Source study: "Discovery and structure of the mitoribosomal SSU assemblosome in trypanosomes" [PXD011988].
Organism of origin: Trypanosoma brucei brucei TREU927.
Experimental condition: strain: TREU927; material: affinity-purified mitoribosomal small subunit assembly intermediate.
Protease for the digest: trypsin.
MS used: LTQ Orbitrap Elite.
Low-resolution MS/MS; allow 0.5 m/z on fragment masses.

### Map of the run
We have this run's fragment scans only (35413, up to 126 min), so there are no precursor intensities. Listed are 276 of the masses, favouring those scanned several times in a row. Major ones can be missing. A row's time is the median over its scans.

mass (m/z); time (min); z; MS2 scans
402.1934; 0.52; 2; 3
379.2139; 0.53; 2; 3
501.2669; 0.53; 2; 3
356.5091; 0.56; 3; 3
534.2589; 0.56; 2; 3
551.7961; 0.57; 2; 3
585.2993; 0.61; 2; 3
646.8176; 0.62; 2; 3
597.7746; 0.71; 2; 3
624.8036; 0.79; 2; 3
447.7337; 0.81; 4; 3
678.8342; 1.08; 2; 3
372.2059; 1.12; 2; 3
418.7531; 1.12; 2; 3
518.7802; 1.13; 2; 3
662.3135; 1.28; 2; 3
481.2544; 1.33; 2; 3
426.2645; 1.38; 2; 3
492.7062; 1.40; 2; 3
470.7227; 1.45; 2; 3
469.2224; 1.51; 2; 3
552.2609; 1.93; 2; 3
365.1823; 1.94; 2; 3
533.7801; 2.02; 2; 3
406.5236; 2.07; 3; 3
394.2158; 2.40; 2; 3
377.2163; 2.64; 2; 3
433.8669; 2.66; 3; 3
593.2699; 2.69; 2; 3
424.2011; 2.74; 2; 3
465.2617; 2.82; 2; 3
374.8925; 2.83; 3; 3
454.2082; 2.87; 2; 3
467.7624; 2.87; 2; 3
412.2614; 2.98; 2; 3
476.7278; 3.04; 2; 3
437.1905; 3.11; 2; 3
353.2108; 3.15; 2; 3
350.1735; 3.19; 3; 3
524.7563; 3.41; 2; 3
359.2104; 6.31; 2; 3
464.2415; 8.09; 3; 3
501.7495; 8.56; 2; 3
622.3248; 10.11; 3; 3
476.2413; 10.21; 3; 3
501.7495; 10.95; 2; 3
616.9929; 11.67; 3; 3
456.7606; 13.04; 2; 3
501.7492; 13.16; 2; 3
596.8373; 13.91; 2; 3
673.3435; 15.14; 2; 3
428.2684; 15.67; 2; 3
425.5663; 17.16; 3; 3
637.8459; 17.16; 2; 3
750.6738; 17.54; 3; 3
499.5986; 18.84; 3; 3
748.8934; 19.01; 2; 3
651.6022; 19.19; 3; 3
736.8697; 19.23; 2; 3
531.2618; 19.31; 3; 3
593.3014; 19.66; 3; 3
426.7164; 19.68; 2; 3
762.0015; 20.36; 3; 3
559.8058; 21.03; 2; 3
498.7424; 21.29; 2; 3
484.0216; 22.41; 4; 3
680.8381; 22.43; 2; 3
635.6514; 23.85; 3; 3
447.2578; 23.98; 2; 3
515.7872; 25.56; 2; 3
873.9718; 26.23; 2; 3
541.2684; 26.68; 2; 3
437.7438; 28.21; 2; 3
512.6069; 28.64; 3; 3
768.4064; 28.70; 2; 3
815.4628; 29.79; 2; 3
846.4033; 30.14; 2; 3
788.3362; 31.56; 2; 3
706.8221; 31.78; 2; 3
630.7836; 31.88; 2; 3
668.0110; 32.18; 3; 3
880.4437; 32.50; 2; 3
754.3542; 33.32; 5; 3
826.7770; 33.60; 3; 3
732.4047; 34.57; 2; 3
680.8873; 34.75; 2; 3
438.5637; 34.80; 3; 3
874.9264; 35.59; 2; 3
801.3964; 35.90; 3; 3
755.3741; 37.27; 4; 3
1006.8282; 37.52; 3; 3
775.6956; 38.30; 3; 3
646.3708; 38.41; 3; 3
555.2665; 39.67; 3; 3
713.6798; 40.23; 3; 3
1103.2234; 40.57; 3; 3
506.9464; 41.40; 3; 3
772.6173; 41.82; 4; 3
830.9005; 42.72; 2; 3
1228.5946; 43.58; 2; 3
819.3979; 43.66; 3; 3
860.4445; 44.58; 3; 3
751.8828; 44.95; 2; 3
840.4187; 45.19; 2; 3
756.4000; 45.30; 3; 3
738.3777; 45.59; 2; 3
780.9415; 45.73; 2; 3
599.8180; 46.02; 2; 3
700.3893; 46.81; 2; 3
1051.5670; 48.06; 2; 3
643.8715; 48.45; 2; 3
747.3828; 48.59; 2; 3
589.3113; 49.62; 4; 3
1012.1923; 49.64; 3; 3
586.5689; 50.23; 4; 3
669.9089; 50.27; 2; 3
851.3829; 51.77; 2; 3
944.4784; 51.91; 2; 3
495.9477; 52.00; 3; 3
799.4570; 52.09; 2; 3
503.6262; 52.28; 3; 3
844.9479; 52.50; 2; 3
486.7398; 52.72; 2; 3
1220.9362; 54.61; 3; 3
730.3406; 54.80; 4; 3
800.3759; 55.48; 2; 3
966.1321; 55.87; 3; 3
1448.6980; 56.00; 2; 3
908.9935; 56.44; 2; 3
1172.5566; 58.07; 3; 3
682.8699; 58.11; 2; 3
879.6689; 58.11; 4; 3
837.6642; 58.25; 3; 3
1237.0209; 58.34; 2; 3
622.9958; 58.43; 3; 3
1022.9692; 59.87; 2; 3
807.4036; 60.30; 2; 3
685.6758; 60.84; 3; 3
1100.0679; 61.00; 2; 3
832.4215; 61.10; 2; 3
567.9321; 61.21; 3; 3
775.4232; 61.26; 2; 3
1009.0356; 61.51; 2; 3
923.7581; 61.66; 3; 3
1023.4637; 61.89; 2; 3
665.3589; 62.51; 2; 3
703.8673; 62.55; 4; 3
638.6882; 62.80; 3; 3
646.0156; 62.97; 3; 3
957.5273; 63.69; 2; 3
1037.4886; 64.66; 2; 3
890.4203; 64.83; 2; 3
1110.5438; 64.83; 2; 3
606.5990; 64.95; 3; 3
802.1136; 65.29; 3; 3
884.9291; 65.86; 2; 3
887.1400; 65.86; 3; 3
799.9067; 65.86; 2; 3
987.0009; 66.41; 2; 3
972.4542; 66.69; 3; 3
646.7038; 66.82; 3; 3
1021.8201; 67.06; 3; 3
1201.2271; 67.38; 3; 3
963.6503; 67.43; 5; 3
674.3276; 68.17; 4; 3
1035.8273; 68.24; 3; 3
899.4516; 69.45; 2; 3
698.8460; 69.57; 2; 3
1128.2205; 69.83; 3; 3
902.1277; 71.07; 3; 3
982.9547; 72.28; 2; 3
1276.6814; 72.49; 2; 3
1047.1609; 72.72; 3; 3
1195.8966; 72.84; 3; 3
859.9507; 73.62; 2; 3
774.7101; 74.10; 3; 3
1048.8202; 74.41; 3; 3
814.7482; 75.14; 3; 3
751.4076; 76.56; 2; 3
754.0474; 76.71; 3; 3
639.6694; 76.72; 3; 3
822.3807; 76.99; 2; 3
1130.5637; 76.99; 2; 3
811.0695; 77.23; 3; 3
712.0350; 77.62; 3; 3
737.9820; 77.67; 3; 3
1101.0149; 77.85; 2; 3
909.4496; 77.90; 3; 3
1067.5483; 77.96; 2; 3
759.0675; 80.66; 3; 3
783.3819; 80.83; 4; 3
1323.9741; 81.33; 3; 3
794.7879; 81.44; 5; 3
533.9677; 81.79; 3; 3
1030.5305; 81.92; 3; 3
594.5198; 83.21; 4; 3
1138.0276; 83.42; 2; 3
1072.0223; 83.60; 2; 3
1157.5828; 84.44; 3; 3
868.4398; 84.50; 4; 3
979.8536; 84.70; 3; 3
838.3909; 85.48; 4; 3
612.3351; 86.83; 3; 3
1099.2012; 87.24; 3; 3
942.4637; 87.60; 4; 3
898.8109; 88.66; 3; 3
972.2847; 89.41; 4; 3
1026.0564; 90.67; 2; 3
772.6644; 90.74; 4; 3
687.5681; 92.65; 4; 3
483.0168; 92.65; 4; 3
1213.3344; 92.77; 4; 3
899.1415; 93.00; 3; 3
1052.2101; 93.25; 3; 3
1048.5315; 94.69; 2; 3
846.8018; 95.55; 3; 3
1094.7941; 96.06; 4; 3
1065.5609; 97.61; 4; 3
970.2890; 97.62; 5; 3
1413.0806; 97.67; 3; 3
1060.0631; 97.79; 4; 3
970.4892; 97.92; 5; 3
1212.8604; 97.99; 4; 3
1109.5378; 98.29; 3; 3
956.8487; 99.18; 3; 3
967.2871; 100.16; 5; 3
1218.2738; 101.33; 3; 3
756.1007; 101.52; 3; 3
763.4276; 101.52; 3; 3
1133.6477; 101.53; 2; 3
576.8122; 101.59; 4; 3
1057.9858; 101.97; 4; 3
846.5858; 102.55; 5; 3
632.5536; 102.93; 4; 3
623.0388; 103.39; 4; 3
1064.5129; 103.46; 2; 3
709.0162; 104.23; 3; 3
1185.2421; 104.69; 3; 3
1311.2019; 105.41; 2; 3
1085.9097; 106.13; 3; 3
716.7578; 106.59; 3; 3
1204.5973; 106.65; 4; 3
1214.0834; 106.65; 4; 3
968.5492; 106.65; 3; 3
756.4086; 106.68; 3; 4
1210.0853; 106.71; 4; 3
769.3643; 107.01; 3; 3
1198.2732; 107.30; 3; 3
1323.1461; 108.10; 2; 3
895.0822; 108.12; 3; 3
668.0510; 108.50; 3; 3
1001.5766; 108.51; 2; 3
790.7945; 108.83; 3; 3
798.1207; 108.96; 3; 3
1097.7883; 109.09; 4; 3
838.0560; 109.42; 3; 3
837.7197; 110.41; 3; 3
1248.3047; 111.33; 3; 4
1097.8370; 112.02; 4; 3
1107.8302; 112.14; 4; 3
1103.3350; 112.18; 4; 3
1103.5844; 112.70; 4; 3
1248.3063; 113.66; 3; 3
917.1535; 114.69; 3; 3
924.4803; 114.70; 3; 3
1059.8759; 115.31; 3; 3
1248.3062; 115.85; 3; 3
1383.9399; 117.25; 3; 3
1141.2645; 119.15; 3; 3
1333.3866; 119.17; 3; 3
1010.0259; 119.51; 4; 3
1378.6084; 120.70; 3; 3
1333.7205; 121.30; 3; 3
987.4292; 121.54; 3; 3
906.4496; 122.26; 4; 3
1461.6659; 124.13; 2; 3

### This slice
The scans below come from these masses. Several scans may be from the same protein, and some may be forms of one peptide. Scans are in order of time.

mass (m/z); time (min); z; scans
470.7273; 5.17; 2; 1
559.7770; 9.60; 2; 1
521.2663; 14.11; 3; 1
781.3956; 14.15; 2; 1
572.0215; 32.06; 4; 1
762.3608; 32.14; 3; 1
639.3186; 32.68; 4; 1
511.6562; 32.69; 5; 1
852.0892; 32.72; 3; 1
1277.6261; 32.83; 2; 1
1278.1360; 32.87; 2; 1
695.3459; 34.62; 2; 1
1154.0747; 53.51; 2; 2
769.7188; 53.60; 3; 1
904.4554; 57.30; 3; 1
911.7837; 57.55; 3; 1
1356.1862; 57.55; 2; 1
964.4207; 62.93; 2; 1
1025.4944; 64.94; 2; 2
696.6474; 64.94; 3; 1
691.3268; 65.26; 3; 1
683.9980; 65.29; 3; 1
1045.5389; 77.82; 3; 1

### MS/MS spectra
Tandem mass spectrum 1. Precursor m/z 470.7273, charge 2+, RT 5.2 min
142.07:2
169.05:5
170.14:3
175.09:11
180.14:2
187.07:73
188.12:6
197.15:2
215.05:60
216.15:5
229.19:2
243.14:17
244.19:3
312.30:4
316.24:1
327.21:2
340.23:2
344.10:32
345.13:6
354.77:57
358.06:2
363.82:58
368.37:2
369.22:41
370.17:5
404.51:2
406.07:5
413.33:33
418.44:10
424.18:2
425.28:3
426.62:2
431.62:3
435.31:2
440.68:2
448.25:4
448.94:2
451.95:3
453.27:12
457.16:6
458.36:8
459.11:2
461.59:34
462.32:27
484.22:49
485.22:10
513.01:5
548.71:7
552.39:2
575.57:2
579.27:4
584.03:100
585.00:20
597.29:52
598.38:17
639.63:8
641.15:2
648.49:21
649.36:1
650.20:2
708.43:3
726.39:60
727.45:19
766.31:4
Fragment assignments: 175.09 is y1 +R, 312.30 is y2 +H, 369.22 is y3 +G, 484.22 is y4 +D, 597.29 is y5 +I, 726.39 is y6 +E, 363.82 is y6(2+), 413.33 is y7(2+) +V, 215.05 is b2 +DV, 344.10 is b3 +E, 457.16 is b4 +I, 766.31 is b7 +DGH, 579.27 is y5-H2O, 187.07 is a2, 461.59 is prec-H2O(2+), 370.17 is y3 13C, 485.22 is y4 13C, 598.38 is y5 13C, 727.45 is y6 13C
Proposed peptides:
- DVEIDGHR (prob. 99%)
Source protein: Enoyl-CoA hydratase/isomerase domain-containing protein (Tb11.01.1910, Q383R4)

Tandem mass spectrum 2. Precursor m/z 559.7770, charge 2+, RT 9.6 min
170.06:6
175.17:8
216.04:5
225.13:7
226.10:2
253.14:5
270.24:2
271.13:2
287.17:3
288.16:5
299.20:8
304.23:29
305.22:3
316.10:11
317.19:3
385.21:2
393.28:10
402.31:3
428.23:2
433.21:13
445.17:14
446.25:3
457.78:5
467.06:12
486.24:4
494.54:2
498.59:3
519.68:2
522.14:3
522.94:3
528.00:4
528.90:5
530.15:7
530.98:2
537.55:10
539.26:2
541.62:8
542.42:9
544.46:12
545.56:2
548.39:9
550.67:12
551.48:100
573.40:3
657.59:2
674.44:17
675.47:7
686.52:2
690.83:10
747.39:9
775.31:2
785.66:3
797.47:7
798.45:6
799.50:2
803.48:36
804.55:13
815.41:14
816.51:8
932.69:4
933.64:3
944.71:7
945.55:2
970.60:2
Fragment assignments: 175.17 is y1 +R, 304.23 is y2 +E, 433.21 is y3 +E, 674.44 is y5 +IK, 803.48 is y6 +E, 402.31 is y6(2+), 467.06 is y7(2+) +E, 316.10 is b2 +WE, 445.17 is b3 +E, 686.52 is b5 +IK, 815.41 is b6 +E, 287.17 is y2-NH3, 393.28 is y6-H2O(2+), 797.47 is b6-H2O, 288.16 is a2, 550.67 is prec-H2O(2+), 446.25 is b3 13C, 675.47 is y5 13C, 804.55 is y6 13C, 816.51 is b6 13C
Proposed peptides:
- WEEIKEER (prob. 99%)
Source protein: Enoyl-CoA hydratase/isomerase domain-containing protein (Tb11.01.1910, Q383R4)

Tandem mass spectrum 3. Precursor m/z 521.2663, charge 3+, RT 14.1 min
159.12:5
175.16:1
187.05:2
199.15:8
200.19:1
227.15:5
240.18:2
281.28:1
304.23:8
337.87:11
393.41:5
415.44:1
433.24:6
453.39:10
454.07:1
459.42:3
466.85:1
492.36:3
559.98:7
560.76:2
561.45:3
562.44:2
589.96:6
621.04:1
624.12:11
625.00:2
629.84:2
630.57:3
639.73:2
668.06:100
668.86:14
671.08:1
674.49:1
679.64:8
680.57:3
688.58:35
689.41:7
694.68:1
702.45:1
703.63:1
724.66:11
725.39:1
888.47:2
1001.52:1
Compared with scan 2, the neutral mass is about 443.24 Da heavier. The peaks in common include scan 2's y2 and y3. Shifted by that mass, divided by the ion's charge: scan 2's b3 to 888.47 (b7 here), y6(2+) to 624.12 (y9(2+) here), y7(2+) to 688.58 (y10(2+) here).
Fragment assignments: 304.23 is y2 +ER, 433.24 is y3 +E, 561.45 is y4 +K, 337.87 is y5(2+) +I, 559.98 is y8(2+) +WEE, 624.12 is y9(2+) +K, 688.58 is y10(2+) +E, 459.42 is y10(3+), 187.05 is b2 +SV, 888.47 is b7, 393.41 is y6-H2O(2+), 679.64 is y10-H2O(2+), 453.39 is y10-H2O(3+), 562.44 is y4 13C
Proposed peptides:
- SVEKWEEIKEER (prob. 99%)
Source protein: Enoyl-CoA hydratase/isomerase domain-containing protein (Tb11.01.1910, Q383R4)

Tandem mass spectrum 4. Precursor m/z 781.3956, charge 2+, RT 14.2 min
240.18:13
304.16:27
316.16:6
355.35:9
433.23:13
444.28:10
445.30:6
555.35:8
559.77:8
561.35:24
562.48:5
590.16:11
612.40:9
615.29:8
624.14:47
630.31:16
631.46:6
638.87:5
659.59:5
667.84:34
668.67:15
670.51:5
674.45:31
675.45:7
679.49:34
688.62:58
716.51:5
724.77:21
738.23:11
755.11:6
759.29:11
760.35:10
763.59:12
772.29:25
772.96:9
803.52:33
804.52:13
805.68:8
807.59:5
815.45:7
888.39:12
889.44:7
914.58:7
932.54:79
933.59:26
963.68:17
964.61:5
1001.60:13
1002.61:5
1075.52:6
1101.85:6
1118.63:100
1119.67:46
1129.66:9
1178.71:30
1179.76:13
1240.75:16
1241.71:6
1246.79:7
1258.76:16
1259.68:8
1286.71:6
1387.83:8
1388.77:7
Same neutral mass as scan 3, at another charge and at about the same time. Recurring here: scan 3's b7, y2, y3, y4, y8(2+), y9(2+) and y10(2+).
Fragment assignments: 304.16 is y2 +ER, 433.23 is y3 +E, 561.35 is y4 +K, 674.45 is y5 +I, 803.52 is y6 +E, 932.54 is y7 +E, 1118.63 is y8 +W, 559.77 is y8(2+), 1246.79 is y9 +K, 624.14 is y9(2+), 688.62 is y10(2+) +E, 738.23 is y11(2+) +V, 316.16 is b3 +SVE, 444.28 is b4 +K, 630.31 is b5 +W, 759.29 is b6 +E, 888.39 is b7 +E, 1001.60 is b8 +I, 1129.66 is b9 +K, 1258.76 is b10 +E, 1387.83 is b11 +E, 914.58 is y7-H2O, 679.49 is y10-H2O(2+), 612.40 is b5-H2O, 1240.75 is b10-H2O, 772.29 is prec-H2O(2+), 562.48 is y4 13C, 631.46 is b5 13C, 675.45 is y5 13C, 804.52 is y6 13C, 889.44 is b7 13C, 933.59 is y7 13C, 1002.61 is b8 13C, 1119.67 is y8 13C, 1259.68 is b10 13C, 1388.77 is b11 13C
Proposed peptides:
- SVEKWEEIKEER (prob. 99%)
Source protein: Enoyl-CoA hydratase/isomerase domain-containing protein (Tb11.01.1910, Q383R4)

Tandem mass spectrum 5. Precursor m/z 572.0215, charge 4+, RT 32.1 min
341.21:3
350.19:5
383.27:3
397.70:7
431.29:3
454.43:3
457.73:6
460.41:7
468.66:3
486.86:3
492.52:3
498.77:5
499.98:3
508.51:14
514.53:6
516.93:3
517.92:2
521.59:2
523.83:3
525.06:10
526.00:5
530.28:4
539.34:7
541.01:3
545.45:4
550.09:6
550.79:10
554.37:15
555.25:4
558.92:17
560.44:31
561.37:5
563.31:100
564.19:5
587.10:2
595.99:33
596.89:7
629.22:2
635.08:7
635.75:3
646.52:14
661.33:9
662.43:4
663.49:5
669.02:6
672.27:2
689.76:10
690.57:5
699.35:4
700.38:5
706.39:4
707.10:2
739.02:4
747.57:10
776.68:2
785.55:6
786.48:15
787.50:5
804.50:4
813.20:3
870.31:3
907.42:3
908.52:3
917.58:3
Fragment assignments: 699.35 is y6, 525.06 is y9(2+) +LHV, 560.44 is y10(2+) +A, 595.99 is y11(2+) +A, 646.52 is y12(2+) +T, 689.76 is y13(2+) +S, 747.57 is y14(2+) +D, 383.27 is b4, 661.33 is b6 +YD, 907.42 is b8 +MD, 662.43 is b6 13C
Proposed peptides:
- APLTYDMDSTAALHVPTHC[+57.0215]GK (prob. 99%)
Source protein: Enoyl-CoA hydratase/isomerase domain-containing protein (Tb11.01.1910, Q383R4)

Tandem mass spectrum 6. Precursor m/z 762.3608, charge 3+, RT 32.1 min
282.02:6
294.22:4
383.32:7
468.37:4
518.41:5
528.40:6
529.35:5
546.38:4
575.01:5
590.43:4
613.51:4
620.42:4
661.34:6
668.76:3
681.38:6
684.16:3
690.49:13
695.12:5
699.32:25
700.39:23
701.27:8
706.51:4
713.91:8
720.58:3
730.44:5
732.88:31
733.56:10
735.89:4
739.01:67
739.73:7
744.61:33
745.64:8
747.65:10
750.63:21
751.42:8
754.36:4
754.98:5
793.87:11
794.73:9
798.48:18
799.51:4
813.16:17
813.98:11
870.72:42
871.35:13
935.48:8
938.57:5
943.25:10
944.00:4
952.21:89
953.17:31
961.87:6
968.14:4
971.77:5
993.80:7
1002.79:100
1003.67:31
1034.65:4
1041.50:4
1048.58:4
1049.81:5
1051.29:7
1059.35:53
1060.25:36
Same neutral mass as scan 5, at another charge and at about the same time. Recurring here: that scan's b4, b6, y6 and y14(2+).
Fragment assignments: 699.32 is y6, 798.48 is y7 +V, 935.48 is y8 +H, 1048.58 is y9 +L, 747.65 is y14(2+), 813.16 is y15(2+) +M, 870.72 is y16(2+) +D, 952.21 is y17(2+) +Y, 1002.79 is y18(2+) +T, 1059.35 is y19(2+) +L, 739.01 is y20(3+) +P, 383.32 is b4, 546.38 is b5 +Y, 661.34 is b6 +D, 744.61 is b14(2+), 793.87 is b15(2+) +V, 1041.50 is b19(2+), 713.91 is b20(3+) +G, 943.25 is y17-H2O(2+) or y17-NH3(2+), 799.51 is y7 13C
Proposed peptides:
- APLTYDMDSTAALHVPTHC[+57.0215]GK (prob. 99%)
Source protein: Enoyl-CoA hydratase/isomerase domain-containing protein (Tb11.01.1910, Q383R4)

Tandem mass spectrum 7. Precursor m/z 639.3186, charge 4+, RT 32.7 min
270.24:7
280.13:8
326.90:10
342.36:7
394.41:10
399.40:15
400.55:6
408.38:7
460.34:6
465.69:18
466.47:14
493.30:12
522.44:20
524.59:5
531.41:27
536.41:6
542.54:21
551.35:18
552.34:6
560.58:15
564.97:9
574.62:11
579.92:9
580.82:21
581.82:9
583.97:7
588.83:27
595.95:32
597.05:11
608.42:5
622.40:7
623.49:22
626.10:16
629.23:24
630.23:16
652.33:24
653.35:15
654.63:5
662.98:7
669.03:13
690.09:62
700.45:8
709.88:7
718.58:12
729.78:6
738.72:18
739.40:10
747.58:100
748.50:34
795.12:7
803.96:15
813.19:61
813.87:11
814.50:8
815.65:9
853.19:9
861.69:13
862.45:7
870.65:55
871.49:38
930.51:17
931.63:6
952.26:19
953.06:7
Relative to scan 6, this peptide measures about 269.18 Da heavier. Shared peaks include scan 6's y14(2+), y15(2+), y16(2+) and y17(2+). Shifted by that mass: scan 6's b4 to 652.33 (b6 here), b5 to 815.65 (b7 here), b6 to 930.51 (b8 here).
Fragment assignments: 560.58 is y10(2+), 595.95 is y11(2+) +A, 690.09 is y13(2+) +ST, 747.58 is y14(2+) +D, 813.19 is y15(2+) +M, 542.54 is y15(3+), 870.65 is y16(2+) +D, 952.26 is y17(2+) +Y, 270.24 is b2 +LR, 551.35 is b5 +APL, 652.33 is b6 +T, 326.90 is b6(2+), 815.65 is b7 +Y, 408.38 is b7(2+), 930.51 is b8 +D, 465.69 is b8(2+), 531.41 is b9(2+) +M, 588.83 is b10(2+) +D, 718.58 is b13(2+) +STA, 623.49 is b11-H2O(2+), 552.34 is b5 13C, 931.63 is b8 13C
Proposed peptides:
- LRAPLTYDMDSTAALHVPTHC[+57.0215]GK (prob. 99%)
Source protein: Enoyl-CoA hydratase/isomerase domain-containing protein (Tb11.01.1910, Q383R4)

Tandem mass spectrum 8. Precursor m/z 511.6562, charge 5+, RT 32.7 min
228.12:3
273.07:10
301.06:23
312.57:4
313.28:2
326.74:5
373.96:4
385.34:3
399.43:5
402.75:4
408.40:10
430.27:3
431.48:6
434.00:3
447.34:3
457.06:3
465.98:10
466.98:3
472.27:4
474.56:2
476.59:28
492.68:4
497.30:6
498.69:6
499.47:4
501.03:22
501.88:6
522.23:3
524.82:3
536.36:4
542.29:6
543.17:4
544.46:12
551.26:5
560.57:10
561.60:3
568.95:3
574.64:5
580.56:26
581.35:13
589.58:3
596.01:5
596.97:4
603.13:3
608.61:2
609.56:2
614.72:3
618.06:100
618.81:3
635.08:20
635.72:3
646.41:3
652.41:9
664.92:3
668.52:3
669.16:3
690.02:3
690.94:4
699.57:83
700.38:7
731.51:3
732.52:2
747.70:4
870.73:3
Same neutral mass as scan 7, in a different charge state and at about the same time. Recurring here: that scan's b5, b6, b7(2+), b8(2+) and y10(2+).
Fragment assignments: 501.03 is y4, 699.57 is y6 +PT, 560.57 is y10(2+), 635.08 is y17(3+), 551.26 is b5, 652.41 is b6 +T, 408.40 is b7(2+) +Y, 465.98 is b8(2+) +D, 501.88 is y4 13C, 700.38 is y6 13C
Proposed peptides:
- LRAPLTYDMDSTAALHVPTHC[+57.0215]GK (prob. 99%)
Source protein: Enoyl-CoA hydratase/isomerase domain-containing protein (Tb11.01.1910, Q383R4)

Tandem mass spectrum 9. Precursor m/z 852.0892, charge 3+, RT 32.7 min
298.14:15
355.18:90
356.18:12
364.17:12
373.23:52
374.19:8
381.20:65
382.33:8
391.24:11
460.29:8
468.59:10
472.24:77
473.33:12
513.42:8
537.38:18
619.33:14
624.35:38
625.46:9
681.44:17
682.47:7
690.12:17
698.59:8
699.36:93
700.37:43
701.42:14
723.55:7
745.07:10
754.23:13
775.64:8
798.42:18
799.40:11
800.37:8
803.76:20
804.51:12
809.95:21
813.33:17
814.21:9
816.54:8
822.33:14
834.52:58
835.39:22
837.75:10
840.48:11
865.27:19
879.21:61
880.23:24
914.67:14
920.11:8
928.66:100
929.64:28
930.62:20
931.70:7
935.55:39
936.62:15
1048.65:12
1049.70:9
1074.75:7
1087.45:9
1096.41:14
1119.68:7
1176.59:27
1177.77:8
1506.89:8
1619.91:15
Against scan 6, this peptide measures about 269.19 Da heavier. The peaks in common include that scan's y6, y7, y8, y9 and y15(2+). Shifted by that mass, divided by the ion's charge: scan 6's b14(2+) to 879.21 (b16(2+) here), b15(2+) to 928.66 (b17(2+) here).
Fragment assignments: 364.17 is y3 +C[+57.0215]GK, 699.36 is y6 +PTH, 798.42 is y7 +V, 935.55 is y8 +H, 1048.65 is y9 +L, 1119.68 is y10 +A, 690.12 is y13(2+) +STA, 460.29 is y13(3+), 813.33 is y15(2+) +MD, 1176.59 is b10, 1506.89 is b14, 754.23 is b14(2+), 1619.91 is b15 +L, 879.21 is b16(2+) +H, 928.66 is b17(2+) +V, 1096.41 is b20(2+) +PTH, 745.07 is b14-H2O(2+), 803.76 is b22(3+) or y15-H2O(2+), 700.37 is y6 13C, 799.40 is y7 13C, 936.62 is y8 13C, 1049.70 is y9 13C, 1177.77 is b10 13C
Proposed peptides:
- LRAPLTYDMDSTAALHVPTHC[+57.0215]GK (prob. 90%)
Source protein: Enoyl-CoA hydratase/isomerase domain-containing protein (Tb11.01.1910, Q383R4)

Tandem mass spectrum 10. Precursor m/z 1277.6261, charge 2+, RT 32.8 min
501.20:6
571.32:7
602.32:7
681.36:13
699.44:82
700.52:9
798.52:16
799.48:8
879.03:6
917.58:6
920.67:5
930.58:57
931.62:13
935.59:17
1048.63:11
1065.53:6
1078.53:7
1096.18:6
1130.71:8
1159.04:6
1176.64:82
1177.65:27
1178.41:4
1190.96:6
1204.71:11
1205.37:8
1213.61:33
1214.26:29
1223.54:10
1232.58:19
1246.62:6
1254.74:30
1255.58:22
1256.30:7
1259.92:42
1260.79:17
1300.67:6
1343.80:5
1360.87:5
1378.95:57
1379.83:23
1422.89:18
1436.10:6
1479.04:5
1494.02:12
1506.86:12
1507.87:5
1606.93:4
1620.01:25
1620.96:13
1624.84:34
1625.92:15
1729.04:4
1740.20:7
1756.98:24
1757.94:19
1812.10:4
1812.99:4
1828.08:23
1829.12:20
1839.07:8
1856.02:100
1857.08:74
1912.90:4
Same neutral mass as scan 9, at another charge and at about the same time. Shared peaks include that scan's b10, b14, b15, b16(2+), b20(2+), y6, y8 and y9.
Fragment assignments: 501.20 is y4, 602.32 is y5 +T, 699.44 is y6 +P, 935.59 is y8 +HV, 1048.63 is y9 +L, 1378.95 is y13, 1624.84 is y15 +MD, 930.58 is b8, 1176.64 is b10 +MD, 1506.86 is b14, 1620.01 is b15 +L, 1756.98 is b16 +H, 879.03 is b16(2+), 1856.02 is b17 +V, 1096.18 is b20(2+) +PTH, 1204.71 is b22(2+) +C[+57.0215]G, 917.58 is y8-H2O, 1360.87 is y13-H2O, 1606.93 is y15-H2O, 1246.62 is b11-NH3, 1839.07 is b17-NH3, 1729.04 is a16, 1828.08 is a17, 798.52 is y7 or b7-NH3, 700.52 is y6 13C, 931.62 is b8 13C, 1177.65 is b10 13C, 1379.83 is y13 13C, 1507.87 is b14 13C, 1620.96 is b15 13C, 1625.92 is y15 13C, 1757.94 is b16 13C, 1857.08 is b17 13C
Proposed peptides:
- LRAPLTYDMDSTAALHVPTHC[+57.0215]GK (prob. 99%)
Source protein: Enoyl-CoA hydratase/isomerase domain-containing protein (Tb11.01.1910, Q383R4)

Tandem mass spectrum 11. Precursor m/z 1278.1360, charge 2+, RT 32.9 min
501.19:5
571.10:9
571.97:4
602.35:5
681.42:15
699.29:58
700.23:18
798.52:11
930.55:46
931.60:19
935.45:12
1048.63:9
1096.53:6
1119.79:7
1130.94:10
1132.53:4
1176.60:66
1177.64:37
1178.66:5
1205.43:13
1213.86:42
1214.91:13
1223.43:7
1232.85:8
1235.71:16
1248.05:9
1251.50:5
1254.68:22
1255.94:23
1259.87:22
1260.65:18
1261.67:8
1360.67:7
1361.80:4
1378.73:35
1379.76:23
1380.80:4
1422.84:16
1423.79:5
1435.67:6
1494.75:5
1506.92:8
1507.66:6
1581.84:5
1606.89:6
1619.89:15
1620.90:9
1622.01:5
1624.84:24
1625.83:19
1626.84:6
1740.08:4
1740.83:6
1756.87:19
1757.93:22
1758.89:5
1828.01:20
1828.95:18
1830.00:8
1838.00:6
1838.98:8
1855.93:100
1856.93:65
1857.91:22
Fragment assignments: 501.19 is y4, 602.35 is y5 +T, 699.29 is y6 +P, 935.45 is y8 +HV, 1048.63 is y9 +L, 1119.79 is y10 +A, 1378.73 is y13 +STA, 1624.84 is y15 +MD, 930.55 is b8, 1176.60 is b10 +MD, 1435.67 is b13 +STA, 1506.92 is b14 +A, 1619.89 is b15 +L, 1756.87 is b16 +H, 1855.93 is b17 +V, 1360.67 is y13-H2O, 1606.89 is y15-H2O, 1838.00 is b17-H2O, 1838.98 is b17-NH3, 1828.01 is a17, 798.52 is b7-NH3 or y7, 700.23 is y6 13C, 931.60 is b8 13C, 1177.64 is b10 13C, 1361.80 is y13-H2O 13C, 1379.76 is y13 13C, 1620.90 is b15 13C, 1625.83 is y15 13C, 1757.93 is b16 13C, 1856.93 is b17 13C
Proposed peptides:
- LRAPLTYDMDSTAALHVPTHC[+57.0215]GK isolated at M+1 (prob. 99%)
Source protein: Enoyl-CoA hydratase/isomerase domain-containing protein (Tb11.01.1910, Q383R4)

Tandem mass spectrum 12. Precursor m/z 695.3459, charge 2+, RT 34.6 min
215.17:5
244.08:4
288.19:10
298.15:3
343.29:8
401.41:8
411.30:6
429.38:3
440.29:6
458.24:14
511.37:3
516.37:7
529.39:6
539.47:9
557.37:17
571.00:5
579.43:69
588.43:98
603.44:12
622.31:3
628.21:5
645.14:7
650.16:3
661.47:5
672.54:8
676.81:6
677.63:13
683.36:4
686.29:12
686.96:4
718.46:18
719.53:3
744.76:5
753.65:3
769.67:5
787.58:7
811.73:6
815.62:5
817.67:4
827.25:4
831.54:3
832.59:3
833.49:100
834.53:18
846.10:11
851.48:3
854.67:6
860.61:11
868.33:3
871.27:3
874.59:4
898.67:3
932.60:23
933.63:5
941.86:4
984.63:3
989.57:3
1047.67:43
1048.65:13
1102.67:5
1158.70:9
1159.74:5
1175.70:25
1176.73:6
Fragment assignments: 288.19 is y2 +LR, 401.41 is y3 +I, 516.37 is y4 +D, 603.44 is y5 +S, 718.46 is y6 +D, 833.49 is y7 +D, 932.60 is y8 +V, 1047.67 is y9 +D, 1175.70 is y10 +Q, 588.43 is y10(2+), 215.17 is b2 +TL, 343.29 is b3 +Q, 458.24 is b4 +D, 557.37 is b5 +V, 672.54 is b6 +D, 787.58 is b7 +D, 874.59 is b8 +S, 989.57 is b9 +D, 1102.67 is b10 +I, 1158.70 is y10-NH3, 579.43 is y10-H2O(2+), 440.29 is b4-H2O, 539.47 is b5-H2O, 529.39 is a5, 686.29 is prec-H2O(2+), 719.53 is y6 13C, 834.53 is y7 13C, 933.63 is y8 13C, 1048.65 is y9 13C, 1159.74 is y10-NH3 13C, 1176.73 is y10 13C
Proposed peptides:
- TLQDVDDSDILR (prob. 99%)
Source protein: Enoyl-CoA hydratase/isomerase domain-containing protein (Tb11.01.1910, Q383R4)

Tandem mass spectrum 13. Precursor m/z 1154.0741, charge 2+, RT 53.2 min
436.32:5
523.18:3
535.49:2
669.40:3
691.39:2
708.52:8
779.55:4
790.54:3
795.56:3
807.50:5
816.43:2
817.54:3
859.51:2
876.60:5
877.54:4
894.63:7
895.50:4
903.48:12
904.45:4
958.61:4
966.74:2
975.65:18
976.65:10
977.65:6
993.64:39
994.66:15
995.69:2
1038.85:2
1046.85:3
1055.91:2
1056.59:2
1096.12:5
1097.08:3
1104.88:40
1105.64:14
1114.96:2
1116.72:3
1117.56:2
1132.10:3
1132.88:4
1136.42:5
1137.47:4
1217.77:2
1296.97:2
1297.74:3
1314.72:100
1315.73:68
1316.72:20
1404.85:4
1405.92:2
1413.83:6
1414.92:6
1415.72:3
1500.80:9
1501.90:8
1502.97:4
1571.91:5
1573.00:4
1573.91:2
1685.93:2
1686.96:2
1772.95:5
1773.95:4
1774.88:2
Fragment assignments: 669.40 is y5, 816.43 is y6 +F, 903.48 is y7 +S, 1116.72 is y9 +NV, 1217.77 is y10 +T, 1314.72 is y11 +P, 1413.83 is y12 +V, 1500.80 is y13 +S, 1571.91 is y14 +A, 1685.93 is y15 +N, 1772.95 is y16 +S, 1104.88 is y20(2+), 535.49 is b5, 807.50 is b8 +SNA, 894.63 is b9 +S, 993.64 is b10 +V, 1404.85 is b14, 1297.74 is y11-NH3, 790.54 is b8-NH3, 876.60 is b9-H2O, 975.65 is b10-H2O, 708.52 is a7, 779.55 is a8, 895.50 is b9 13C, 904.45 is y7 13C, 994.66 is b10 13C, 1117.56 is y9 13C, 1315.73 is y11 13C, 1405.92 is b14 13C, 1414.92 is y12 13C, 1501.90 is y13 13C, 1573.00 is y14 13C, 1686.96 is y15 13C, 1773.95 is y16 13C
Proposed peptides:
- VPPLQSNASVPTNVSFYEMAR (prob. 99%)
Source protein: Enoyl-CoA hydratase/isomerase domain-containing protein (Tb11.01.1910, Q383R4)

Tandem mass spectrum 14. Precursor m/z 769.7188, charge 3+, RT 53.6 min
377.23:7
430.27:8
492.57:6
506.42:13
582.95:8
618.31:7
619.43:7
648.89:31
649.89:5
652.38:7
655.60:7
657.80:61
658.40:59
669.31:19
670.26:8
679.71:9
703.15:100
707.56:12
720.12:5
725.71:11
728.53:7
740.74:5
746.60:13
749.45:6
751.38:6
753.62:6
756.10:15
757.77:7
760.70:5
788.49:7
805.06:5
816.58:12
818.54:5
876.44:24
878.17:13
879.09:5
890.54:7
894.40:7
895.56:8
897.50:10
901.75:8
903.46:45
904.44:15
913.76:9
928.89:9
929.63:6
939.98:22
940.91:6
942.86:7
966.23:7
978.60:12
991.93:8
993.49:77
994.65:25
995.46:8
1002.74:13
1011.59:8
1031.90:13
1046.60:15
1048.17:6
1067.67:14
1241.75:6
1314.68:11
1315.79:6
Same neutral mass as scan 13, in a different charge state and at about the same time. Shared peaks include scan 13's b9, b10, y5, y6, y7 and y11.
Fragment assignments: 377.23 is y3 +MAR, 506.42 is y4 +E, 669.31 is y5 +Y, 816.58 is y6 +F, 903.46 is y7 +S, 1002.74 is y8 +V, 1314.68 is y11 +PTN, 657.80 is y11(2+), 707.56 is y12(2+) +V, 894.40 is b9, 993.49 is b10 +V, 703.15 is b14(2+), 746.60 is b15(2+) +S, 901.75 is b17(2+) +FY, 966.23 is b18(2+) +E, 1031.90 is b19(2+) +M, 652.38 is y5-NH3, 648.89 is y11-H2O(2+), 878.17 is y16-H2O(2+), 876.44 is b9-H2O, 670.26 is y5 13C, 904.44 is y7 13C, 994.65 is b10 13C, 1315.79 is y11 13C
Proposed peptides:
- VPPLQSNASVPTNVSFYEMAR (prob. 90%)
Source protein: Enoyl-CoA hydratase/isomerase domain-containing protein (Tb11.01.1910, Q383R4)

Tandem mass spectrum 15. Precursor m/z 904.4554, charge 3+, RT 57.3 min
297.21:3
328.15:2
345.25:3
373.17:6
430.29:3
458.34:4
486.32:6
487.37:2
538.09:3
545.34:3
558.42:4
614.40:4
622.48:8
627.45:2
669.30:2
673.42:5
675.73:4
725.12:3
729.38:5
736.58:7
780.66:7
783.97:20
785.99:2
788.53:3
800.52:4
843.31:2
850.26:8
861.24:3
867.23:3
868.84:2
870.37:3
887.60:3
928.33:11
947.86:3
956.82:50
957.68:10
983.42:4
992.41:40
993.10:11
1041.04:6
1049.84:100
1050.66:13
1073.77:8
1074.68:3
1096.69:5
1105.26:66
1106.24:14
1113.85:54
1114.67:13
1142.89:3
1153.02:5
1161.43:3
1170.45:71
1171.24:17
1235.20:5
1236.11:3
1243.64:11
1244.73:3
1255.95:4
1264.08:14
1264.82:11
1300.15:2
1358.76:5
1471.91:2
Fragment assignments: 430.29 is y4, 558.42 is y5 +K, 673.42 is y6 +D, 788.53 is y7 +D, 887.60 is y8 +V, 1243.64 is y12, 622.48 is y12(2+), 1358.76 is y13 +D, 736.58 is y14(2+) +L, 785.99 is y15(2+) +V, 928.33 is y18(2+) +GVQ, 956.82 is y19(2+) +G, 992.41 is y20(2+) +A, 1049.84 is y21(2+) +D, 1113.85 is y22(2+) +Q, 1264.08 is y25(2+) +GML, 486.32 is b5, 614.40 is b6 +Q, 729.38 is b7 +D, 800.52 is b8 +A, 345.25 is a4, 1170.45 is y23(2+) or b24(2+), 487.37 is b5 13C, 1244.73 is y12 13C
Proposed peptides:
- LAGMLQDAGGVQVLDGLGEVDDKGEPK (prob. 99%)
Source protein: Enoyl-CoA hydratase/isomerase domain-containing protein (Tb11.01.1910, Q383R4)

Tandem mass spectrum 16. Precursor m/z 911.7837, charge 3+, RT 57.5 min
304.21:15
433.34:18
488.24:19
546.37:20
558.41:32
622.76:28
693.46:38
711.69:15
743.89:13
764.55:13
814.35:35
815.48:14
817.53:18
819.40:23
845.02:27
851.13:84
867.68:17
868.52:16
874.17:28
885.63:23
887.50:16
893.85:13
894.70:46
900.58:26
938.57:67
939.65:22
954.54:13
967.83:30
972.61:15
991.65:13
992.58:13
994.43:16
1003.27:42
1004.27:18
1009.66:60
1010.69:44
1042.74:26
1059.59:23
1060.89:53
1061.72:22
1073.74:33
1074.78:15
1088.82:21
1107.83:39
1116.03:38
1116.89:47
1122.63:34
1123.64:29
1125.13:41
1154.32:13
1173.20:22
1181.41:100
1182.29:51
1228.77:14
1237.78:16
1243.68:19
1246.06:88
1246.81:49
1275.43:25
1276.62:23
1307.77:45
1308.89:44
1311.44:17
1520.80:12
Fragment assignments: 558.41 is y5, 887.50 is y8 +VDD, 1073.74 is y10 +GE, 1243.68 is y12 +GL, 967.83 is y19(2+), 1003.27 is y20(2+) +A, 1060.89 is y21(2+) +D, 1246.81 is y24(2+) +MLQ, 1275.43 is y25(2+) +G, 874.17 is y26(3+) +A, 1088.82 is b22(2+), 1246.06 is b25(2+) +KGE, 1181.41 is y23(2+) or b24(2+), 1074.78 is y10 13C
Proposed peptides:
- LAGMLQDAGGVQVLDGLGEVDDKGEPK, carrying a sodium ion in place of a proton (+21.982 Da) at an undetermined site (prob. 40%)
Source protein: Enoyl-CoA hydratase/isomerase domain-containing protein (Tb11.01.1910, Q383R4), if the peptide is right

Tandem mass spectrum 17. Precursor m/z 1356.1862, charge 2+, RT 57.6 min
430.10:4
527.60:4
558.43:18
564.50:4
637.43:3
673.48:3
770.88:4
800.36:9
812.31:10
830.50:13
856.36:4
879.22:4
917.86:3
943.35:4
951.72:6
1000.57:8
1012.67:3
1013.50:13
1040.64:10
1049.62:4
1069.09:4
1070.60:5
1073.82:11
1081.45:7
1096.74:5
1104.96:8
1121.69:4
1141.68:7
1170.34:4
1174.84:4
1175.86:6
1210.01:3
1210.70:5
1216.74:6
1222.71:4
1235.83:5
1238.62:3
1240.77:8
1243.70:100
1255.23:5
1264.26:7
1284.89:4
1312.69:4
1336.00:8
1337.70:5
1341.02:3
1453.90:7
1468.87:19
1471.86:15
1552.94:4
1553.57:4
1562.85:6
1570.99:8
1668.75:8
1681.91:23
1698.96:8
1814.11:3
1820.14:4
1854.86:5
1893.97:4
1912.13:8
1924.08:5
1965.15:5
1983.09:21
The same neutral mass as scan 15, at another charge and at about the same time. Shared peaks include scan 15's b8, y5, y6, y12, y21(2+) and y25(2+).
Fragment assignments: 558.43 is y5, 673.48 is y6 +D, 1073.82 is y10, 1243.70 is y12 +GL, 1471.86 is y14 +LD, 1570.99 is y15 +V, 1698.96 is y16 +Q, 1912.13 is y19 +GGV, 1983.09 is y20 +A, 1049.62 is y21(2+) +D, 1235.83 is y24(2+) +MLQ, 1264.26 is y25(2+) +G, 800.36 is b8, 1013.50 is b11 +GGV, 1141.68 is b12 +Q, 1240.77 is b13 +V, 1468.87 is b15 +LD, 1924.08 is b20, 1453.90 is y14-H2O, 1552.94 is y15-H2O, 1681.91 is y16-NH3, 1893.97 is y19-H2O, 1965.15 is y20-H2O, 1040.64 is y21-H2O(2+), 1255.23 is y25-H2O(2+), 1222.71 is b13-H2O
Proposed peptides:
- LAGMLQDAGGVQVLDGLGEVDDKGEPK (prob. 99%)
Source protein: Enoyl-CoA hydratase/isomerase domain-containing protein (Tb11.01.1910, Q383R4)

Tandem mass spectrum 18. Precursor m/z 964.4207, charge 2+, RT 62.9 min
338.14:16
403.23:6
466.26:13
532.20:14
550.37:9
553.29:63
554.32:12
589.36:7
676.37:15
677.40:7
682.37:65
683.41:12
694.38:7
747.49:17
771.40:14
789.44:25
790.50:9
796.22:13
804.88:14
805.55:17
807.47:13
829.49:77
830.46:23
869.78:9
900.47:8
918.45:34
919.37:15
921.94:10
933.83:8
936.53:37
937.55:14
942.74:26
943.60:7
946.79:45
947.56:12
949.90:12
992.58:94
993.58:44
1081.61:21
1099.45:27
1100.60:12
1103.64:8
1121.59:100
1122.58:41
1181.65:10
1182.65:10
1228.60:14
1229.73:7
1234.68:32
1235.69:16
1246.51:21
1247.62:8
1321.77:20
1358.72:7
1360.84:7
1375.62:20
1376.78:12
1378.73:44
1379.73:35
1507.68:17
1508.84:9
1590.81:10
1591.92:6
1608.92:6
Fragment assignments: 338.14 is y2 +YR, 466.26 is y3 +Q, 553.29 is y4 +S, 682.37 is y5 +E, 829.49 is y6 +F, 992.58 is y7 +Y, 1121.59 is y8 +E, 1234.68 is y9 +L, 1321.77 is y10 +S, 1378.73 is y11 +G, 1507.68 is y12 +E, 1608.92 is y13 +T, 804.88 is y13(2+), 550.37 is b5, 694.38 is b7 +GS, 807.47 is b8 +L, 936.53 is b9 +E, 1099.45 is b10 +Y, 1246.51 is b11 +F, 1375.62 is b12 +E, 1590.81 is b14 +SQ, 1103.64 is y8-H2O, 1360.84 is y11-H2O, 403.23 is b4-H2O, 532.20 is b5-H2O, 589.36 is b6-H2O, 676.37 is b7-H2O, 789.44 is b8-H2O, 918.45 is b9-H2O, 1081.61 is b10-H2O, 1228.60 is b11-H2O, 1358.72 is b12-NH3, 554.32 is y4 13C, 677.40 is b7-H2O 13C, 683.41 is y5 13C, 790.50 is b8-H2O 13C, 830.46 is y6 13C, 919.37 is b9-H2O 13C, 937.55 is b9 13C, 993.58 is y7 13C, 1100.60 is b10 13C, 1122.58 is y8 13C, 1229.73 is b11-H2O 13C, 1235.69 is y9 13C, 1247.62 is b11 13C, 1376.78 is b12 13C, 1379.73 is y11 13C, 1508.84 is y12 13C, 1591.92 is b14 13C
Proposed peptides:
- DGFTEGSLEYFESQYR (prob. 99%)
Source protein: Enoyl-CoA hydratase/isomerase domain-containing protein (Tb11.01.1910, Q383R4)

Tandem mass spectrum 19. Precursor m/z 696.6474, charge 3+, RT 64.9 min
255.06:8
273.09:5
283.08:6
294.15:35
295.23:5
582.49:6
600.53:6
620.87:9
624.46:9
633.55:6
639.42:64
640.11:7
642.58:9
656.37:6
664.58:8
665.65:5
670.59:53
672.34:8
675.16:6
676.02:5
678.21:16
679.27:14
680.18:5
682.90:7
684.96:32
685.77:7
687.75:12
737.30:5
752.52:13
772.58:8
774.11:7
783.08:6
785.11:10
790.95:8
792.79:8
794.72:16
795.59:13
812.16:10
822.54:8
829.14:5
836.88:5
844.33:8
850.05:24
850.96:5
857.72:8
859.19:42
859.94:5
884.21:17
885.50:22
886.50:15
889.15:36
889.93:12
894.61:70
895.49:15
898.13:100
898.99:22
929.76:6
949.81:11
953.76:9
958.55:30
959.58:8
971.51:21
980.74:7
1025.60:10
Fragment assignments: nothing assigned
Proposed peptides: no reliable match

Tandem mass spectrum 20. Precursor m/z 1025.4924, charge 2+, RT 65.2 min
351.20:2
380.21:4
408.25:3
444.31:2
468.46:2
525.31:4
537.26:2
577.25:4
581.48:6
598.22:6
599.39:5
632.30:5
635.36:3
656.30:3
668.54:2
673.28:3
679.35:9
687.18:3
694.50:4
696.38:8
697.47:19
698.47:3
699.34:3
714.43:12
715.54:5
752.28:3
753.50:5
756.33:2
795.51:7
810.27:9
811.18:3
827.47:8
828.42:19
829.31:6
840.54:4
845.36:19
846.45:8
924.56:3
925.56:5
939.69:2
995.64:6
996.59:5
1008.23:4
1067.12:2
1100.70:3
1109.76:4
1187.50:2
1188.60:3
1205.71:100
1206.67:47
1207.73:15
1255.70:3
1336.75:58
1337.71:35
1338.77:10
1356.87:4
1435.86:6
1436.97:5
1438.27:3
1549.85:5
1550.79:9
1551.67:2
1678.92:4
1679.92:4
Fragment assignments: 581.48 is y5, 694.50 is y6 +L, 795.51 is y7 +T, 995.64 is y9 +AE, 1205.71 is y11 +PL, 1336.75 is y12 +M, 1435.86 is y13 +V, 1549.85 is y14 +N, 1678.92 is y15 +E, 939.69 is y18(2+) +GAA, 714.43 is b8, 845.36 is b9 +M, 1255.70 is b13, 1188.60 is y11-NH3, 598.22 is b7-NH3, 696.38 is b8-H2O, 697.47 is b8-NH3, 827.47 is b9-H2O, 828.42 is b9-NH3, 925.56 is b10-NH3, 698.47 is b8-NH3 13C, 715.54 is b8 13C, 829.31 is b9-NH3 13C, 846.45 is b9 13C, 996.59 is y9 13C, 1206.67 is y11 13C, 1337.71 is y12 13C, 1436.97 is y13 13C, 1679.92 is y15 13C
Proposed peptides:
- GDGAAENVMPLAETLGTEFK (prob. 99%)
Source protein: Enoyl-CoA hydratase/isomerase domain-containing protein (Tb11.01.1910, Q383R4)

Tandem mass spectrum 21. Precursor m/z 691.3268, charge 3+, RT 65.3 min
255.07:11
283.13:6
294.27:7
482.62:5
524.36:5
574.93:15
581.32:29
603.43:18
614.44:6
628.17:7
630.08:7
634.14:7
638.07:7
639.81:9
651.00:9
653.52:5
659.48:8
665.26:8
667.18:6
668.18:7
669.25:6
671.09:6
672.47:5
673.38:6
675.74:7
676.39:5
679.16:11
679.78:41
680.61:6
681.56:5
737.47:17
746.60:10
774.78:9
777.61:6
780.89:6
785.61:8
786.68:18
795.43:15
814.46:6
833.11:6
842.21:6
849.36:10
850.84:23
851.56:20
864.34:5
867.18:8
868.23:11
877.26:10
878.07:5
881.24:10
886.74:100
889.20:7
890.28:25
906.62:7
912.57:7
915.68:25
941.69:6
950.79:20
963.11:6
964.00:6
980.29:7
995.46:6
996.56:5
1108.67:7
Against scan 20, this peptide measures about 21.99 Da heavier. The peaks in common include that scan's y5, y7 and y9. Shifted by that mass, divided by the ion's charge: that scan's b9 to 867.18, y18(2+) to 950.79.
Fragment assignments: 294.27 is y2 +FK, 524.36 is y4 +TE, 581.32 is y5 +G, 795.43 is y7 +TL, 995.46 is y9 +AE, 1108.67 is y10 +L, 603.43 is y11(2+) +P, 850.84 is y15(2+), 886.74 is y16(2+) +A, 950.79 is y18(2+) +GA, 867.18 is b9, 574.93 is b12(2+) +PLA, 746.60 is b15(2+) +ETL, 774.78 is b16(2+) +G, 890.28 is b18(2+) +TE, 676.39 is y6-H2O, 283.13 is b4-H2O, 849.36 is b9-H2O, 737.47 is b15-H2O(2+)
Proposed peptides:
- GDGAAENVMPLAETLGTEFK with a sodium ion in place of a proton (+21.982 Da); the site is not settled (prob. 90%)
Source protein: Enoyl-CoA hydratase/isomerase domain-containing protein (Tb11.01.1910, Q383R4)

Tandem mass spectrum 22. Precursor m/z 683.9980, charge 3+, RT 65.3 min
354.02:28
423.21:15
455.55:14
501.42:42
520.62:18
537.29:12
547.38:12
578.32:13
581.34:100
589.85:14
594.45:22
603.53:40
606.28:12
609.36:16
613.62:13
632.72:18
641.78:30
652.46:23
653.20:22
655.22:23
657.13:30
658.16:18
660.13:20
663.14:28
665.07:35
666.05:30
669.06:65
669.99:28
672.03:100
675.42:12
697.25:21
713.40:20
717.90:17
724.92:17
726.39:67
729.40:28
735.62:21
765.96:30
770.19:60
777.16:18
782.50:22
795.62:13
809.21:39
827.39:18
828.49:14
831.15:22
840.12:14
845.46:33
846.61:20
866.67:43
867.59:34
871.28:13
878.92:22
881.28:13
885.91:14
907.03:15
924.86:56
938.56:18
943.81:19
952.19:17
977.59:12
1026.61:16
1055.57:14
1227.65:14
The same neutral mass as scan 20, in a different charge state and at about the same time. The peaks in common include that scan's b9, y5 and y7.
Fragment assignments: 423.21 is y3 +EFK, 581.34 is y5 +GT, 795.62 is y7 +TL, 924.86 is y8 +E, 603.53 is y11(2+) +PLA, 669.06 is y12(2+) +M, 840.12 is y15(2+) +ENV, 501.42 is b6, 845.46 is b9 +NVM, 1055.57 is b11 +PL, 735.62 is b15(2+), 977.59 is y9-H2O, 827.39 is b9-H2O, 726.39 is b15-H2O(2+), 943.81 is b19-H2O(2+), 846.61 is b9 13C
Proposed peptides:
- GDGAAENVMPLAETLGTEFK (prob. 99%)
Source protein: Enoyl-CoA hydratase/isomerase domain-containing protein (Tb11.01.1910, Q383R4)

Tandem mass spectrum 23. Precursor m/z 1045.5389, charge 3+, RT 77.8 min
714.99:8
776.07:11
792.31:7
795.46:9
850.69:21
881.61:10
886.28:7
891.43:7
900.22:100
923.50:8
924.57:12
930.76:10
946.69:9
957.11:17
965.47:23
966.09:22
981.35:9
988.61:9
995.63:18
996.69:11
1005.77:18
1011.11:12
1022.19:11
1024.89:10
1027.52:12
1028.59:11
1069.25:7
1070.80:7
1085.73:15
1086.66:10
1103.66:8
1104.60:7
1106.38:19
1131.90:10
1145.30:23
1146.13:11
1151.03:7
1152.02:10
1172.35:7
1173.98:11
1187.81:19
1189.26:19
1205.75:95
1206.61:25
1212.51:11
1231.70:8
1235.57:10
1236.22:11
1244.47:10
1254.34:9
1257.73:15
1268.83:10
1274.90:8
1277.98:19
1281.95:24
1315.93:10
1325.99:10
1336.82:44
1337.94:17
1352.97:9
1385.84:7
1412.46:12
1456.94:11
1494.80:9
Compared with scan 22, the neutral mass is about 1084.62 Da heavier. Recurring here: scan 22's y7 and y8. Shifted by that mass, divided by the ion's charge: that scan's b15(2+) to 1277.98 (b25(2+) here).
Fragment assignments: 795.46 is y7, 924.57 is y8 +E, 995.63 is y9 +A, 1205.75 is y11 +PL, 1336.82 is y12 +M, 1103.66 is y21(2+), 1281.95 is y24(2+) +QEV, 1085.73 is b10, 1257.73 is b12 +GD, 1385.84 is b14 +GA, 1456.94 is b15 +A, 850.69 is b17(2+) +EN, 900.22 is b18(2+) +V, 1070.80 is b21(2+) +MPL, 1106.38 is b22(2+) +A, 1277.98 is b25(2+) +ETL, 1494.80 is b29(2+), 1412.46 is b28-H2O(2+), 996.69 is y9 13C, 1086.66 is b10 13C, 1206.61 is y11 13C, 1337.94 is y12 13C
Proposed peptides:
- AAFGLLQEVRGDGAAENVMPLAETLGTEFK (prob. 90%)
Source protein: Enoyl-CoA hydratase/isomerase domain-containing protein (Tb11.01.1910, Q383R4)

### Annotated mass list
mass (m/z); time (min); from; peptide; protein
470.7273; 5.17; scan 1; DVEIDGHR; Enoyl-CoA hydratase/isomerase domain-containing protein (Q383R4)
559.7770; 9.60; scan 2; WEEIKEER; Enoyl-CoA hydratase/isomerase domain-containing protein (Q383R4)
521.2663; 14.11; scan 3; SVEKWEEIKEER; Enoyl-CoA hydratase/isomerase domain-containing protein (Q383R4)
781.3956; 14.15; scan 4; SVEKWEEIKEER; Enoyl-CoA hydratase/isomerase domain-containing protein (Q383R4)
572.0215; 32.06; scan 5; APLTYDMDSTAALHVPTHC[+57.0215]GK; Enoyl-CoA hydratase/isomerase domain-containing protein (Q383R4)
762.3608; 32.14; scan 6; APLTYDMDSTAALHVPTHC[+57.0215]GK; Enoyl-CoA hydratase/isomerase domain-containing protein (Q383R4)
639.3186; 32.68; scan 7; LRAPLTYDMDSTAALHVPTHC[+57.0215]GK; Enoyl-CoA hydratase/isomerase domain-containing protein (Q383R4)
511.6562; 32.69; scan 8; LRAPLTYDMDSTAALHVPTHC[+57.0215]GK; Enoyl-CoA hydratase/isomerase domain-containing protein (Q383R4)
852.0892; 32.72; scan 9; LRAPLTYDMDSTAALHVPTHC[+57.0215]GK; Enoyl-CoA hydratase/isomerase domain-containing protein (Q383R4)
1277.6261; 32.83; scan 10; LRAPLTYDMDSTAALHVPTHC[+57.0215]GK; Enoyl-CoA hydratase/isomerase domain-containing protein (Q383R4)
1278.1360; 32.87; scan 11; LRAPLTYDMDSTAALHVPTHC[+57.0215]GK isolated at M+1; Enoyl-CoA hydratase/isomerase domain-containing protein (Q383R4)
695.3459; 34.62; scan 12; TLQDVDDSDILR; Enoyl-CoA hydratase/isomerase domain-containing protein (Q383R4)
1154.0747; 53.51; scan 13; VPPLQSNASVPTNVSFYEMAR; Enoyl-CoA hydratase/isomerase domain-containing protein (Q383R4)
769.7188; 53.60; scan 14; VPPLQSNASVPTNVSFYEMAR; Enoyl-CoA hydratase/isomerase domain-containing protein (Q383R4)
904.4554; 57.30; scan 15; LAGMLQDAGGVQVLDGLGEVDDKGEPK; Enoyl-CoA hydratase/isomerase domain-containing protein (Q383R4)
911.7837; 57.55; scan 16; LAGMLQDAGGVQVLDGLGEVDDKGEPK with a sodium ion in place of a proton (+21.982 Da); the site is not settled (only a guess); Enoyl-CoA hydratase/isomerase domain-containing protein (Q383R4), if the peptide is right
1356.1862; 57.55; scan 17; LAGMLQDAGGVQVLDGLGEVDDKGEPK; Enoyl-CoA hydratase/isomerase domain-containing protein (Q383R4)
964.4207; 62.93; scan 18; DGFTEGSLEYFESQYR; Enoyl-CoA hydratase/isomerase domain-containing protein (Q383R4)
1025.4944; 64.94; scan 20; GDGAAENVMPLAETLGTEFK; Enoyl-CoA hydratase/isomerase domain-containing protein (Q383R4)
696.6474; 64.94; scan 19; unknown; -
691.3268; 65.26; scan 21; GDGAAENVMPLAETLGTEFK + a sodium ion in place of a proton (+21.982 Da) (site open); Enoyl-CoA hydratase/isomerase domain-containing protein (Q383R4)
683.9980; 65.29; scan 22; GDGAAENVMPLAETLGTEFK; Enoyl-CoA hydratase/isomerase domain-containing protein (Q383R4)
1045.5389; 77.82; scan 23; AAFGLLQEVRGDGAAENVMPLAETLGTEFK; Enoyl-CoA hydratase/isomerase domain-containing protein (Q383R4)

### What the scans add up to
- Scans 1, 2, 3, 4, 5, 6, 7, 8, 9, 10, 11, 12, 13, 14, 15, 17, 18, 20, 21, 22 and 23: 11 peptides of Enoyl-CoA hydratase/isomerase domain-containing protein (Tb11.01.1910, Q383R4). These scans cover residues 814-843, 864-875, 899-906, 917-951, 955-1002 and 1015-1030 of its 1211 residues. Scan 16 may belong here too.